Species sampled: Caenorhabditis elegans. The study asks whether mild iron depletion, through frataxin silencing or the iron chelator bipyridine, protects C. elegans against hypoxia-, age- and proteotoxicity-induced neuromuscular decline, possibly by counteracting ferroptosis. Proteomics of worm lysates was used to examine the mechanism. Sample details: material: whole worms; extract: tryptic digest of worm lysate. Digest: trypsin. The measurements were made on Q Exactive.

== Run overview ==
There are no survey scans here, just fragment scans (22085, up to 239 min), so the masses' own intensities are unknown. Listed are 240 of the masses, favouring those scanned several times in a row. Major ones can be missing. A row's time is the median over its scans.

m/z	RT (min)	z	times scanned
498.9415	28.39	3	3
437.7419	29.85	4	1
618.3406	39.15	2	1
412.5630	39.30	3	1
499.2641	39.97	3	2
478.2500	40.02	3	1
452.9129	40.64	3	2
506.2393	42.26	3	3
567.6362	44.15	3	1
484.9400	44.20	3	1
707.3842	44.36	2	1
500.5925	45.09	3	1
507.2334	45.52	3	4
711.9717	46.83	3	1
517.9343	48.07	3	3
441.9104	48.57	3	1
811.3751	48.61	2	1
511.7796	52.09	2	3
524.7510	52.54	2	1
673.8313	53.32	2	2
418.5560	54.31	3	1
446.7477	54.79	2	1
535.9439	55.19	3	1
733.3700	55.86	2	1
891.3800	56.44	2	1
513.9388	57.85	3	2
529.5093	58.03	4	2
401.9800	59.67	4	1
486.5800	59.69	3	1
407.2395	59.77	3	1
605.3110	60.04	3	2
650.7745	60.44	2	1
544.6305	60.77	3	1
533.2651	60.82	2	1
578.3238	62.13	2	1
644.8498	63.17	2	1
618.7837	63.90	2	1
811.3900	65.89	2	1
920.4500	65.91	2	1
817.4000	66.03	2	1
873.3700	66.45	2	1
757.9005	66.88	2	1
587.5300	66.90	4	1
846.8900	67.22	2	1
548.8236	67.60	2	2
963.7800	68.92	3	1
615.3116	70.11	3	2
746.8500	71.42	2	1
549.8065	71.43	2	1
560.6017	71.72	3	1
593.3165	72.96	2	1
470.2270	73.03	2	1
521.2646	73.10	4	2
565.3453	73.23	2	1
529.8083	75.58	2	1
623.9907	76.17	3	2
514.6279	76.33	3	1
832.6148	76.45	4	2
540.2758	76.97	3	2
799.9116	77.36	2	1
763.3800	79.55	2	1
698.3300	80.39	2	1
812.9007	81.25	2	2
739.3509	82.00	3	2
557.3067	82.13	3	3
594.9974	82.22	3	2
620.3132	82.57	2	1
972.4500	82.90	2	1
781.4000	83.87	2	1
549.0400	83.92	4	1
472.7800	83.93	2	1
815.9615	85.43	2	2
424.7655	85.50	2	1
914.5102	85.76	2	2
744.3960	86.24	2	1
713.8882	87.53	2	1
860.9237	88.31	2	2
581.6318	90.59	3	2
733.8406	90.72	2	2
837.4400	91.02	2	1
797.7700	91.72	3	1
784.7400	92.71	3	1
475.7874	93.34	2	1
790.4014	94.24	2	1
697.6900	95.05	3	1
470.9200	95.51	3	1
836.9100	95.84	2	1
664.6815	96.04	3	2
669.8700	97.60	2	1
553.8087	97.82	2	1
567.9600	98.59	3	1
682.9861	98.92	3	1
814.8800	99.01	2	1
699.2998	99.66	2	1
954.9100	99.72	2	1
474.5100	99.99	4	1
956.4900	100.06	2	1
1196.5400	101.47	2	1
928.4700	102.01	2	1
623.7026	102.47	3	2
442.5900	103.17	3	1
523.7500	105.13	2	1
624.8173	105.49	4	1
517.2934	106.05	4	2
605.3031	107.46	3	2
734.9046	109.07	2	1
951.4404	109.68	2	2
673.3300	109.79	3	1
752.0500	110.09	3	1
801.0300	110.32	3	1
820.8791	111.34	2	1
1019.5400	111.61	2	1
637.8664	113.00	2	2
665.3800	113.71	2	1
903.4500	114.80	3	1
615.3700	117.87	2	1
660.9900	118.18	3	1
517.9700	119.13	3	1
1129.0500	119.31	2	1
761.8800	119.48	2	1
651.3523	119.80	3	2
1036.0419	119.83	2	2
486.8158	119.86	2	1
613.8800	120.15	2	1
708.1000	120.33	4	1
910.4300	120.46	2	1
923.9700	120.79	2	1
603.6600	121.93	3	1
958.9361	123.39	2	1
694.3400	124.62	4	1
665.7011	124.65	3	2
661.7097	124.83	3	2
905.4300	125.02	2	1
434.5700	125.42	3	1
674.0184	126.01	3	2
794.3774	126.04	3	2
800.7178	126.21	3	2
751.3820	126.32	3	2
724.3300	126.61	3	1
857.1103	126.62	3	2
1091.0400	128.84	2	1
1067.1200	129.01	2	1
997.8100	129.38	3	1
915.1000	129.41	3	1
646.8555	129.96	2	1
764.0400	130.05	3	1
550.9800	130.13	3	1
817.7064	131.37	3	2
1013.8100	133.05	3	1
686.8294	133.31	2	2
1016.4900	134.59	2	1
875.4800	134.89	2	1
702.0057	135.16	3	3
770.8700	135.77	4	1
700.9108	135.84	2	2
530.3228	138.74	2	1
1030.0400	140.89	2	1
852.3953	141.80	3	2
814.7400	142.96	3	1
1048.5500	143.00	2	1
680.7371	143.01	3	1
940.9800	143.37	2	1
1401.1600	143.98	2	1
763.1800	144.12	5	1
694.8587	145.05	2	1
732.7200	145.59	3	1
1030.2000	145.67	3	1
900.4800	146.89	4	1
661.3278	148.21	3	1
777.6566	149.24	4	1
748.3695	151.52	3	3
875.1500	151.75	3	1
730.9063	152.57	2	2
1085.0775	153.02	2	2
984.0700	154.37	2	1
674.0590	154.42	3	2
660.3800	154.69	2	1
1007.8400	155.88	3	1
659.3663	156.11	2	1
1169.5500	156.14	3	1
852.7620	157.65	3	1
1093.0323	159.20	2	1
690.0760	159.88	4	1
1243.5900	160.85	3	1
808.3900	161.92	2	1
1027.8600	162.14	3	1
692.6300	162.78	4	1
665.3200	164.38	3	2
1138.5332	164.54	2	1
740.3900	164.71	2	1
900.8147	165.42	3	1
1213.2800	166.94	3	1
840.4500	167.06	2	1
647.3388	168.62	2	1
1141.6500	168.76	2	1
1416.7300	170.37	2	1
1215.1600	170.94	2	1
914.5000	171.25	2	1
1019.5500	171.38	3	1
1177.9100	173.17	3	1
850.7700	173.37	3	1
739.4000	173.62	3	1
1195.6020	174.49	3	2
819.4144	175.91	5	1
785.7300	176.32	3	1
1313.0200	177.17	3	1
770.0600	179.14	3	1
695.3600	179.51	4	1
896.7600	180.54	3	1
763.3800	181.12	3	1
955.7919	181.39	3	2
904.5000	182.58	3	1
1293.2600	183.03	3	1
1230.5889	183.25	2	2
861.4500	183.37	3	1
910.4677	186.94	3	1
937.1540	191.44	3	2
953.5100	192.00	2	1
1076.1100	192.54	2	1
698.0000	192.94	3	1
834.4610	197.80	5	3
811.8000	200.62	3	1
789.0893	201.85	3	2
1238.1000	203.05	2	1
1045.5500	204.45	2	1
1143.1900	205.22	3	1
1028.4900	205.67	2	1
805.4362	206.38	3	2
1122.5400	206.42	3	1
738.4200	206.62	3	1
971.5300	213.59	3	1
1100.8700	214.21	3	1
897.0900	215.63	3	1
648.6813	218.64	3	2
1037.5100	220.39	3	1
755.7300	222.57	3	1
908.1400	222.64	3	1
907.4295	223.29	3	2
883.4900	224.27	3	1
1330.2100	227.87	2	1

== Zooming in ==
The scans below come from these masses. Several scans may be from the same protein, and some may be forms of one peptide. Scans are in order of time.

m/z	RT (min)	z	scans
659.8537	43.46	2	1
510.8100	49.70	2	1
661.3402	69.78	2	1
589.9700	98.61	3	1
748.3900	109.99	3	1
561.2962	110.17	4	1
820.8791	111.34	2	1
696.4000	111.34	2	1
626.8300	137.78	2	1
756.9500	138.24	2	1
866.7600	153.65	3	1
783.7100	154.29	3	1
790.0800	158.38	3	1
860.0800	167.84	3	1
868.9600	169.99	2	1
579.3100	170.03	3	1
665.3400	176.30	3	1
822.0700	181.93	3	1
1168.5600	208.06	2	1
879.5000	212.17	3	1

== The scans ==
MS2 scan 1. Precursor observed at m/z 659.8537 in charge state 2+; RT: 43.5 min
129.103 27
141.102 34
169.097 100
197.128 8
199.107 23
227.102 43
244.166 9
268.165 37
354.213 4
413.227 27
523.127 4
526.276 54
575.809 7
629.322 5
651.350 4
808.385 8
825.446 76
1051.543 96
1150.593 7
Matched peaks: y2 +PK = 244.166 | y5 +QEQ = 629.322 | y7 +PV = 825.446 | y7^2 = 413.227 | y9 +PE = 1051.543 | y9^2 = 526.276 | y10^2 +V = 575.809 | b2 +AP = 169.097 | b3 +V = 268.165 | y1-18 = 129.103 | y3-18 = 354.213 | a2 = 141.102 | int(PV) = 197.128 | int(PE-28) = 199.107 | int(PE) = 227.102
Likeliest peptide: APVPEPVQEQPK
Conf.: strong, 90%

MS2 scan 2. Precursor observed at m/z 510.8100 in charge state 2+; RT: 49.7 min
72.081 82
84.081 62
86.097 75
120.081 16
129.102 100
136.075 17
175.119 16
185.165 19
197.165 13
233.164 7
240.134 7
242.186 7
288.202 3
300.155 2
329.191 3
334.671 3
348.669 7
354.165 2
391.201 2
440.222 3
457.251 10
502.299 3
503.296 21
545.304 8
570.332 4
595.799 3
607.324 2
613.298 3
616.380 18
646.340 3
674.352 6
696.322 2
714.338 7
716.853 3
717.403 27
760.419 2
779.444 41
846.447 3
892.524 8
Matched peaks: y1 +R = 175.119 | y5 = 503.296 | y6 +L = 616.380 | y7 +Y = 779.444 | y8 +I = 892.524 | b2 +KI = 242.186 | prec-17^2 = 502.299 | int(YLGG) = 391.201 | immonium K-17 = 84.081 | immonium L/I = 86.097 | immonium Y = 136.075
Likeliest peptide: KIYLGGITR
Conf.: strong, 90%

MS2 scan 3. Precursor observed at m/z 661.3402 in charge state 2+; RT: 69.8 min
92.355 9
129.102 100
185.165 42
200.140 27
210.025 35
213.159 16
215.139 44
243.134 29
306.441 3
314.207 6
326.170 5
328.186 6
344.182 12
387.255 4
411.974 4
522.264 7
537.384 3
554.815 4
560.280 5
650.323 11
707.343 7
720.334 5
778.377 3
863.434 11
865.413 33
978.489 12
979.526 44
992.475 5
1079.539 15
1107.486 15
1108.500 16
Matched peaks: y4 = 522.264 | y5 +Q = 650.323 | y6 +Q = 778.377 | y7 +S = 865.413 | y8 +I = 978.489 | y9 +T = 1079.539 | b2 +IE = 243.134 | b3 +T = 344.182 | b3-18 = 326.170 | a2 = 215.139
Likeliest peptide: IETISQQFEAR
Conf.: very strong, 99%

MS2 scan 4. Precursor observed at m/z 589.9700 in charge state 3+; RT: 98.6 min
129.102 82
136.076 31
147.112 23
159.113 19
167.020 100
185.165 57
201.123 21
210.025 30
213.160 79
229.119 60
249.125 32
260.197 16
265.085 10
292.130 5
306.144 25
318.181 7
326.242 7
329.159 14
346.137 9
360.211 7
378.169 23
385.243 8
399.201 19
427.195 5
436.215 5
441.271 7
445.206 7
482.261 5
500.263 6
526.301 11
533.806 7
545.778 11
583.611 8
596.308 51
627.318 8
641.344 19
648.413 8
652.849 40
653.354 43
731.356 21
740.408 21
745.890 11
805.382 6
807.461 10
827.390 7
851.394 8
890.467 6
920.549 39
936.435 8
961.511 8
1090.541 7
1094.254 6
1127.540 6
Matched peaks: y1 +K = 147.112 | y2 +L = 260.197 | y7 = 890.467 | y8 +A = 961.511 | y9 +E = 1090.541 | y9^2 = 545.778 | y10^2 +T = 596.308 | y11^2 +I = 652.849 | y13^2 +SV = 745.890 | y1-18 = 129.102 | b3-18 = 346.137 | b4-18 = 445.206 | a2 = 249.125 | y11^2+i = 653.354
Likeliest peptide: EFSVITEANKEMQLK isolated at M+1
Conf.: very strong, 99%

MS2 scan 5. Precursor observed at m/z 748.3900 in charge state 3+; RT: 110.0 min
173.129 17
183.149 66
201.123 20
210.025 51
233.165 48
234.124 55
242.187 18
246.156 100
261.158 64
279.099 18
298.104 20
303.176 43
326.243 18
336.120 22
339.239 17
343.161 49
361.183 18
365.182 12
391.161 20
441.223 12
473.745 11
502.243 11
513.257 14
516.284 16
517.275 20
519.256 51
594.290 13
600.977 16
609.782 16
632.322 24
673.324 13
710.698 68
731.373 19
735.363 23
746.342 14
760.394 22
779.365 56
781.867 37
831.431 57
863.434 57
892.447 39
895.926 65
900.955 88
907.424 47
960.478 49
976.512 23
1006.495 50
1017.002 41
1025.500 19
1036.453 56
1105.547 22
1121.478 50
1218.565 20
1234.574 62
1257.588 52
Matched peaks: y2 +QR = 303.176 | y4 +SE = 519.256 | y6 +QI = 760.394 | y7 +A = 831.431 | y9 +GH = 1025.500 | y9^2 = 513.257 | y13^2 = 746.342 | y14^2 +A = 781.867 | y16^2 +LD = 895.926 | a2 = 183.149 | int(PLK) = 339.239 | int(DAFG) = 391.161
Likeliest peptide: LPLKLDAFGFDGHAQISEQR isolated at M+1
Conf.: strong, 90%

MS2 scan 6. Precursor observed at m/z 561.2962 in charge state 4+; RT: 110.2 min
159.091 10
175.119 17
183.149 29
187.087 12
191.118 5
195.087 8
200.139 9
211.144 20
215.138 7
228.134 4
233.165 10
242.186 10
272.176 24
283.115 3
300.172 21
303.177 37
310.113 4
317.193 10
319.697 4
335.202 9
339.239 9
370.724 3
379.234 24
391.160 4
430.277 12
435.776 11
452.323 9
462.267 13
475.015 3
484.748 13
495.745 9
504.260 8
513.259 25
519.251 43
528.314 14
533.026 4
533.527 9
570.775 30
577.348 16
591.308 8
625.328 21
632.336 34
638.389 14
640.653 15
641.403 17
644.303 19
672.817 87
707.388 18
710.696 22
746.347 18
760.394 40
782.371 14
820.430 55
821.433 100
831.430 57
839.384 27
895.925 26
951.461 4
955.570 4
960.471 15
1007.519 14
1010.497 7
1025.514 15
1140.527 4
Matched peaks: y1 +R = 175.119 | y2 +Q = 303.177 | y4 +SE = 519.251 | y5 +I = 632.336 | y6 +Q = 760.394 | y7 +A = 831.430 | y8^2 +H = 484.748 | y9 +G = 1025.514 | y9^2 = 513.259 | y10 +D = 1140.527 | y10^2 = 570.775 | y11^2 +F = 644.303 | y12^2 +G = 672.817 | y13^2 +F = 746.347 | y15^2 +DA = 839.384 | y16^2 +L = 895.925 | y19^4 +PLK = 533.026 | b2 +LP = 211.144 | b4 +LK = 452.323 | b9 = 955.570 | y8-17 = 951.461 | a2 = 183.149 | int(GH) = 195.087 | int(LK) = 242.186 | int(DGH) = 310.113 | int(PLK) = 339.239 | int(DAFG) = 391.160 | int(PLKLDA) = 638.389
Likeliest peptide: LPLKLDAFGFDGHAQISEQR
Conf.: very strong, 99%

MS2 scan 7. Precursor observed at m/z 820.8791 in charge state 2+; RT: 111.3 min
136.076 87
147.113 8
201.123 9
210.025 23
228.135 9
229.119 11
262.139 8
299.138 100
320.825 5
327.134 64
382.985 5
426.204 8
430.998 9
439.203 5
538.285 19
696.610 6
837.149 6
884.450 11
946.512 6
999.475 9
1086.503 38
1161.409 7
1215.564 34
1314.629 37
Matched peaks: y1 +K = 147.113 | y2 +D = 262.139 | y4 +YI = 538.285 | y7 +AFQ = 884.450 | y8 +D = 999.475 | y9 +S = 1086.503 | y10 +E = 1215.564 | y11 +V = 1314.629 | b2 +YY = 327.134 | b3 +V = 426.204 | a2 = 299.138 | int(VE-28) = 201.123 | int(VE) = 229.119 | immonium Y = 136.076
Likeliest peptide: YYVESDAFQYIDK
Conf.: very strong, 99%

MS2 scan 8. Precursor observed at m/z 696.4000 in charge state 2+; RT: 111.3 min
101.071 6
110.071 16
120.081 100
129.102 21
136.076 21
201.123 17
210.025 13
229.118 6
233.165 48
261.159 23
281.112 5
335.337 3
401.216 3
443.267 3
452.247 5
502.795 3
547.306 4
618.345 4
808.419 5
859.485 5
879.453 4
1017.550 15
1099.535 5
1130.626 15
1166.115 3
Matched peaks: y5 = 547.306 | y6 +A = 618.345 | y8 +QL = 859.485 | y10 +SA = 1017.550 | y11 +L = 1130.626 | b2 +FI = 261.159 | y1-18 = 129.102 | b4-18 = 443.267 | a2 = 233.165 | int(LS) = 201.123 | int(EV) = 229.118 | immonium Q = 101.071 | immonium F = 120.081
Likeliest peptide: FILSAQLAATEVK isolated at M+1
Conf.: strong, 90%

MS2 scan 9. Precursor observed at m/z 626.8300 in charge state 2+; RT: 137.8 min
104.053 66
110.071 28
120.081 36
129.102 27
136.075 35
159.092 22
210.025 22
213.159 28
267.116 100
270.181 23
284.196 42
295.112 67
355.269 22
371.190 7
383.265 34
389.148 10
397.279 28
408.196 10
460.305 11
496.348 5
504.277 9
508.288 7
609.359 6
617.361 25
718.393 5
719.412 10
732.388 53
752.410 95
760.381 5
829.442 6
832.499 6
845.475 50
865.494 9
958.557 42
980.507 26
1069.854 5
Matched peaks: y4 = 504.277 | y5 +I = 617.361 | y6 +D = 732.388 | y7 +L = 845.475 | y8 +L = 958.557 | b2 +MY = 295.112 | b3 +L = 408.196 | a2 = 267.116 | immonium M = 104.053 | immonium Y = 136.075
Likeliest peptide: MYLLDIELSR
Conf.: strong, 90%

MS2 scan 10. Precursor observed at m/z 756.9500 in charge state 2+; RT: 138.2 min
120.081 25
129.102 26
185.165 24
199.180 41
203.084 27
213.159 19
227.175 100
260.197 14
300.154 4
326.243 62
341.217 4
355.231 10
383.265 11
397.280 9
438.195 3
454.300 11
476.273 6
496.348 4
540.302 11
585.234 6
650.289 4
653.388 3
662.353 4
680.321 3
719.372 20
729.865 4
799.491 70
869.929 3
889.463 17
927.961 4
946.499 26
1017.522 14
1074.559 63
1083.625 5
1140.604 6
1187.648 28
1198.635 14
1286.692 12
Matched peaks: y2 +LK = 260.197 | y5 +C[Carbamidomethyl]EL = 662.353 | y6 +G = 719.372 | y9 +GGI = 946.499 | y11 +GA = 1074.559 | y12 +I = 1187.648 | b2 +IL = 227.175 | b3 +V = 326.243 | b5 +IG = 496.348 | b12 = 1140.604 | y1-18 = 129.102 | a2 = 199.180 | int(LV-28) = 185.165 | int(LV) = 213.159 | int(VIGA) = 341.217 | int(LVIG) = 383.265
Likeliest peptide: ILVIGAGGIGC[Carbamidomethyl]ELLK
Conf.: moderate, 65%
Other candidates: ILVIGAGGLGC[Carbamidomethyl]ELLK (very weak, 25%)

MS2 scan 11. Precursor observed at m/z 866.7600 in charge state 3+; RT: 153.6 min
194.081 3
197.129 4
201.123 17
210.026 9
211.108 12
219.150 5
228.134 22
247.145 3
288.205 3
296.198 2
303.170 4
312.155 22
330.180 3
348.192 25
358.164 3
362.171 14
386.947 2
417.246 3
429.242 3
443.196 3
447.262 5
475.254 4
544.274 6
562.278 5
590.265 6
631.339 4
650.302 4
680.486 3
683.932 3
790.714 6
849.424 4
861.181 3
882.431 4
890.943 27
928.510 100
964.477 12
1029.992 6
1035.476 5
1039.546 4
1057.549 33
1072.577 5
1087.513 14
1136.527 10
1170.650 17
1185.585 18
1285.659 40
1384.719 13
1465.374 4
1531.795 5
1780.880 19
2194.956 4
Matched peaks: y8 = 1072.577 | y14 = 1780.880 | y14^2 = 890.943 | y15^2 +F = 964.477 | y16^2 +M = 1029.992 | y17^2 +D = 1087.513 | y19^3 +PV = 790.714 | b2 +VQ = 228.134 | y14-17^2 = 882.431 | b2-17 = 211.108 | int(PVD) = 312.155 | int(PVDM) = 443.196 | int(PVDMF) = 590.265
Likeliest peptide: VQPVDMFPQTNHMEWIIQLDR isolated at M+1
Conf.: strong, 90%

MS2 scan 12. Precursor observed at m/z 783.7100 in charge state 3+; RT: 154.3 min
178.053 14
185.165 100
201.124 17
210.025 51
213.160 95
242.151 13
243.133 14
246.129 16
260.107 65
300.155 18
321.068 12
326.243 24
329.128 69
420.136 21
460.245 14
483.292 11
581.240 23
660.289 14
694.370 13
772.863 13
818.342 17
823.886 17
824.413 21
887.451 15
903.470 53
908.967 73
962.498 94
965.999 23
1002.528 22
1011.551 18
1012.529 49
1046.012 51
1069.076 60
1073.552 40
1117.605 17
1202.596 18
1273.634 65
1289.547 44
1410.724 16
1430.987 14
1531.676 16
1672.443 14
Matched peaks: y4 = 460.245 | y8 = 903.470 | y9 +V = 1002.528 | y10 +A = 1073.552 | y11 +E = 1202.596 | y12 +A = 1273.634 | y17^2 = 908.967 | b2 +VC[Carbamidomethyl] = 260.107 | b3 +C[Carbamidomethyl] = 420.136 | y2-17 = 201.124 | int(GIE) = 300.155
Likeliest peptide: VC[Carbamidomethyl]C[Carbamidomethyl]IGIEMIAEAVEDAKQNAK
Conf.: strong, 90%

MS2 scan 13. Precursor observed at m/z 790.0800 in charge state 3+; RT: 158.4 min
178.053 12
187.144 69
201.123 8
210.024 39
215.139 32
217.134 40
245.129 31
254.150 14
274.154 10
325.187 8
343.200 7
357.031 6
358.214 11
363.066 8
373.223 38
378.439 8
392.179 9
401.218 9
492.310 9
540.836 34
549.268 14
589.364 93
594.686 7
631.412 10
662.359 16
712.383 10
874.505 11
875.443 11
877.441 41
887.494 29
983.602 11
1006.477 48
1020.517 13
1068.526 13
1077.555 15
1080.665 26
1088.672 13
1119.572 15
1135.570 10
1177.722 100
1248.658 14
Matched peaks: y4 = 549.268 | y5 +I = 662.359 | y7 +SQ = 877.441 | y8 +E = 1006.477 | y9 +L = 1119.572 | b2 +TI = 215.139 | b3 +Q = 343.200 | b10 = 1135.570 | b11 +L = 1248.658 | y18-17^2 = 1068.526 | b3-18 = 325.187 | a2 = 187.144
Likeliest peptide: TIQDFTDKVSLLESQIC[Carbamidomethyl]ELK isolated at M+1
Conf.: strong, 90%

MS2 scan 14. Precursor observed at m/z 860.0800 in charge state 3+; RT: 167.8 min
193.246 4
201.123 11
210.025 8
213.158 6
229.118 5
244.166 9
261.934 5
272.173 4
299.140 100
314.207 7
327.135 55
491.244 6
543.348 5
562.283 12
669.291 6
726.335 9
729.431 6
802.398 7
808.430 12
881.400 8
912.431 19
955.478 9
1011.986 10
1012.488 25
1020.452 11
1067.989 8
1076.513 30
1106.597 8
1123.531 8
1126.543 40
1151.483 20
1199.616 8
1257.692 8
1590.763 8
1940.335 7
Matched peaks: y4 = 491.244 | y5 +A = 562.283 | y7 +FV = 808.430 | y8 +F = 955.478 | y17^2 = 1011.986 | y18^2 +E = 1076.513 | b2 +YY = 327.135 | y18-17^2 = 1067.989 | a2 = 299.140 | int(VE-28) = 201.123 | int(VE) = 229.118 | y17^2+i = 1012.488
Likeliest peptide: YYVESDAFQYIDKFFVANTEK isolated at M+1
Conf.: moderate, 75%
Other candidates: YYVESDAFQ[Deamidated]YIDKFFVANTEK (very weak, 10%)

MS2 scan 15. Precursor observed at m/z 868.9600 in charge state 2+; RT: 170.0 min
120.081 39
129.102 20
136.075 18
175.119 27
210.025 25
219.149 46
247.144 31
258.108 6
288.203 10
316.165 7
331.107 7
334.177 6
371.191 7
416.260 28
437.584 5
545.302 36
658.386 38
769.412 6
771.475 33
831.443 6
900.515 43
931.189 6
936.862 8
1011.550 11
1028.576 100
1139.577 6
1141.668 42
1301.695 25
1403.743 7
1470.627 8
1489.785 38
Matched peaks: y1 +R = 175.119 | y2 +I = 288.203 | y3 +Q = 416.260 | y4 +E = 545.302 | y5 +L = 658.386 | y6 +L = 771.475 | y7 +E = 900.515 | y8 +Q = 1028.576 | y9 +I = 1141.668 | y10 +C[Carbamidomethyl] = 1301.695 | y12 +ST = 1489.785 | b2 +VF = 247.144 | b3 +S = 334.177 | y8-17 = 1011.550 | b3-18 = 316.165 | a2 = 219.149 | int(QE) = 258.108 | int(IQE) = 371.191 | immonium F = 120.081
Likeliest peptide: VFSTC[Carbamidomethyl]IQELLEQIR isolated at M+1
Conf.: very strong, 99%

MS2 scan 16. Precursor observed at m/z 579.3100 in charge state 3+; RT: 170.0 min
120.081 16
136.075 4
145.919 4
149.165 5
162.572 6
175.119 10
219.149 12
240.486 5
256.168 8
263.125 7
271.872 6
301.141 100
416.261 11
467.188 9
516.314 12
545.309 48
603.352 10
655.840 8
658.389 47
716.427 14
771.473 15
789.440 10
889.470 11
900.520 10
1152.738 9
Matched peaks: y1 +R = 175.119 | y3 +QI = 416.261 | y4 +E = 545.309 | y5 +L = 658.389 | y6 +L = 771.473 | y7 +E = 900.520 | a2 = 219.149 | immonium F = 120.081
Likeliest peptide: VFSTC[Carbamidomethyl]IQELLEQIR
Conf.: strong, 90%

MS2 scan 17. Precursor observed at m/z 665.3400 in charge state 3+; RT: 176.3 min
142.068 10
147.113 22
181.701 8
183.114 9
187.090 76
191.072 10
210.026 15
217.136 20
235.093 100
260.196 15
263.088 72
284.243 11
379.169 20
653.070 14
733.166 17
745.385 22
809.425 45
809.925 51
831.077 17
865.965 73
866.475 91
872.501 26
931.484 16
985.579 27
Matched peaks: y1 +K = 147.113 | y2 +L = 260.196 | y8 = 872.501 | y9 +L = 985.579 | y14^2 = 809.425 | y15^2 +I = 865.965 | y16^2 +M = 931.484 | b2 +MM = 263.088 | a2 = 235.093 | y14^2+i = 809.925
Likeliest peptide: MMIEDMEKLEAEVLALK isolated at M+1
Conf.: strong, 90%

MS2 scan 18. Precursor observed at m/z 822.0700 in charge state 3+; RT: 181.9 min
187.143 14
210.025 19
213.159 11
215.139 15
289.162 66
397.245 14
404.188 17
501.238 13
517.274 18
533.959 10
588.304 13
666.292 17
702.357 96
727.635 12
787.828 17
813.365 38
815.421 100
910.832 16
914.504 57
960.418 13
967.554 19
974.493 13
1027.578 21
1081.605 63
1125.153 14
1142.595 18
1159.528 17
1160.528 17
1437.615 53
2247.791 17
Matched peaks: y2 +NR = 289.162 | y3 +D = 404.188 | y4 +L = 517.274 | y5 +A = 588.304 | y6 +N = 702.357 | y8 +VL = 914.504 | y9 +I = 1027.578 | y10 +D = 1142.595 | b5 = 666.292 | b6 +F = 813.365 | b7 +F = 960.418 | b9 +QA = 1159.528 | b11 +YD = 1437.615 | int(IV) = 213.159 | b9+i = 1160.528
Likeliest peptide: KYNMEFFQAYDIVLNALDNR
Conf.: very strong, 99%

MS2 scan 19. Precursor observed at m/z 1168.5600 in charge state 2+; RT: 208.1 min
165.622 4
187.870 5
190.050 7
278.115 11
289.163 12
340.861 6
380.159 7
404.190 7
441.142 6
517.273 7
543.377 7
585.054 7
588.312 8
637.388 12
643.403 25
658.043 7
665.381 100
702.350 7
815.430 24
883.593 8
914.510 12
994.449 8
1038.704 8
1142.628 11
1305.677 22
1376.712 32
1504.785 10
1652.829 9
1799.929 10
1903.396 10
Compared with scan 18, this peptide measures about 128.08 Da lighter. Shared peaks include scan 18's y2, y3, y4, y5, y6 and y8.
Matched peaks: y2 +NR = 289.163 | y3 +D = 404.190 | y4 +L = 517.273 | y5 +A = 588.312 | y6 +N = 702.350 | y7 +L = 815.430 | y8 +V = 914.510 | y10 +DI = 1142.628 | y11 +Y = 1305.677 | y12 +A = 1376.712 | y13 +Q = 1504.785 | b2 +YN = 278.115
Likeliest peptide: YNMEFFQAYDIVLNALDNR
Conf.: very strong, 99%

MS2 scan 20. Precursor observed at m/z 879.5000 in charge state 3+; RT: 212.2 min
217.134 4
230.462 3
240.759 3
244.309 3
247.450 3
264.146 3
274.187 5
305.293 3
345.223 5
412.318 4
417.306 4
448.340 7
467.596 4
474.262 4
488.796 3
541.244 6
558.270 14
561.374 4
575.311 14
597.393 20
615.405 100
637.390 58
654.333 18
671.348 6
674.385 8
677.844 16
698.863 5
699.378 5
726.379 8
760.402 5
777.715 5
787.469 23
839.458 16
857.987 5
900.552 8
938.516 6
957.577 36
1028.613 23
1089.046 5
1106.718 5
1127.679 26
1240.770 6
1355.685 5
Matched peaks: y2 +VR = 274.187 | y3 +A = 345.223 | y4 +E = 474.262 | y5 +T = 575.311 | y6 +V = 674.385 | y7 +I = 787.469 | y8 +I = 900.552 | y9 +G = 957.577 | y10 +A = 1028.613 | y11 +V = 1127.679 | y12 +I = 1240.770 | b6 = 558.270 | b7 +I = 671.348 | b9 +PA = 839.458 | b6-17 = 541.244 | b7-17 = 654.333
Likeliest peptide: AMAGNIIPAIASTNAIVAGIIVTEAVR
Conf.: very strong, 99%

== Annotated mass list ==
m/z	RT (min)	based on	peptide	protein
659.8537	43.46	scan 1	APVPEPVQEQPK	gtbp-1
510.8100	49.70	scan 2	KIYLGGITR	gtbp-1
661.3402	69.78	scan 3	IETISQQFEAR	hcp-1
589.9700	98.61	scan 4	EFSVITEANKEMQLK isolated at M+1	hcp-1
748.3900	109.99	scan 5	LPLKLDAFGFDGHAQISEQR isolated at M+1	gtbp-1
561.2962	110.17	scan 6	LPLKLDAFGFDGHAQISEQR	gtbp-1
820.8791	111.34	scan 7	YYVESDAFQYIDK	gtbp-1
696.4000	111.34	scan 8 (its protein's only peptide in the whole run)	FILSAQLAATEVK isolated at M+1	trm-2a (rests on one peptide)
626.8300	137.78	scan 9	MYLLDIELSR	hcp-1
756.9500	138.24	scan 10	ILVIGAGGIGC[Carbamidomethyl]ELLK (I or L uncertain)	uba-2 (or a close relative)
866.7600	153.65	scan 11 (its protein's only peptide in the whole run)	VQPVDMFPQTNHMEWIIQLDR isolated at M+1	trm-2a (rests on one peptide)
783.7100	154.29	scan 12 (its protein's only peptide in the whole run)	VC[Carbamidomethyl]C[Carbamidomethyl]IGIEMIAEAVEDAKQNAK	trm-2a (rests on one peptide)
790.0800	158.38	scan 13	TIQDFTDKVSLLESQIC[Carbamidomethyl]ELK isolated at M+1	hcp-1
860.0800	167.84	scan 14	YYVESDAFQYIDKFFVANTEK isolated at M+1 (uncertain)	gtbp-1
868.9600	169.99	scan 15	VFSTC[Carbamidomethyl]IQELLEQIR isolated at M+1	uba-2
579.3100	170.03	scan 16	VFSTC[Carbamidomethyl]IQELLEQIR	uba-2
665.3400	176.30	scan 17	MMIEDMEKLEAEVLALK isolated at M+1	hcp-1
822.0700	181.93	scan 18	KYNMEFFQAYDIVLNALDNR	uba-2
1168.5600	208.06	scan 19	YNMEFFQAYDIVLNALDNR	uba-2
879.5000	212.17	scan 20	AMAGNIIPAIASTNAIVAGIIVTEAVR	uba-2

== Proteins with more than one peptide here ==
- Scans 1, 2, 5, 6, 7 and 14: 5 peptides of Ras GTPase-activating protein-binding protein gtbp-1 (gtbp-1, Q21351). These scans cover residues 134-154, 235-246, 327-335 and 408-427 of its 473 residues.
- Scans 3, 4, 9, 13 and 17: 5 peptides of HoloCentric chromosome binding Protein (hcp-1, O76447). These scans cover residues 410-426, 625-634, 830-844, 1029-1048 and 1252-1262 of its 1475 residues.
- Scans 8, 11 and 12: 3 peptides of tRNA (uracil(54)-C(5))-methyltransferase (trm-2a, Q9N5L0). These scans cover residues 91-103, 463-483 and 583-603 of its 603 residues.
- Scans 10, 15, 16, 18, 19 and 20: 5 peptides of SUMO-activating enzyme subunit uba-2 (uba-2, Q9NAN1). These scans cover residues 16-30, 96-115, 312-325 and 368-394 of its 582 residues. 1 of the peptides could also come from a close relative.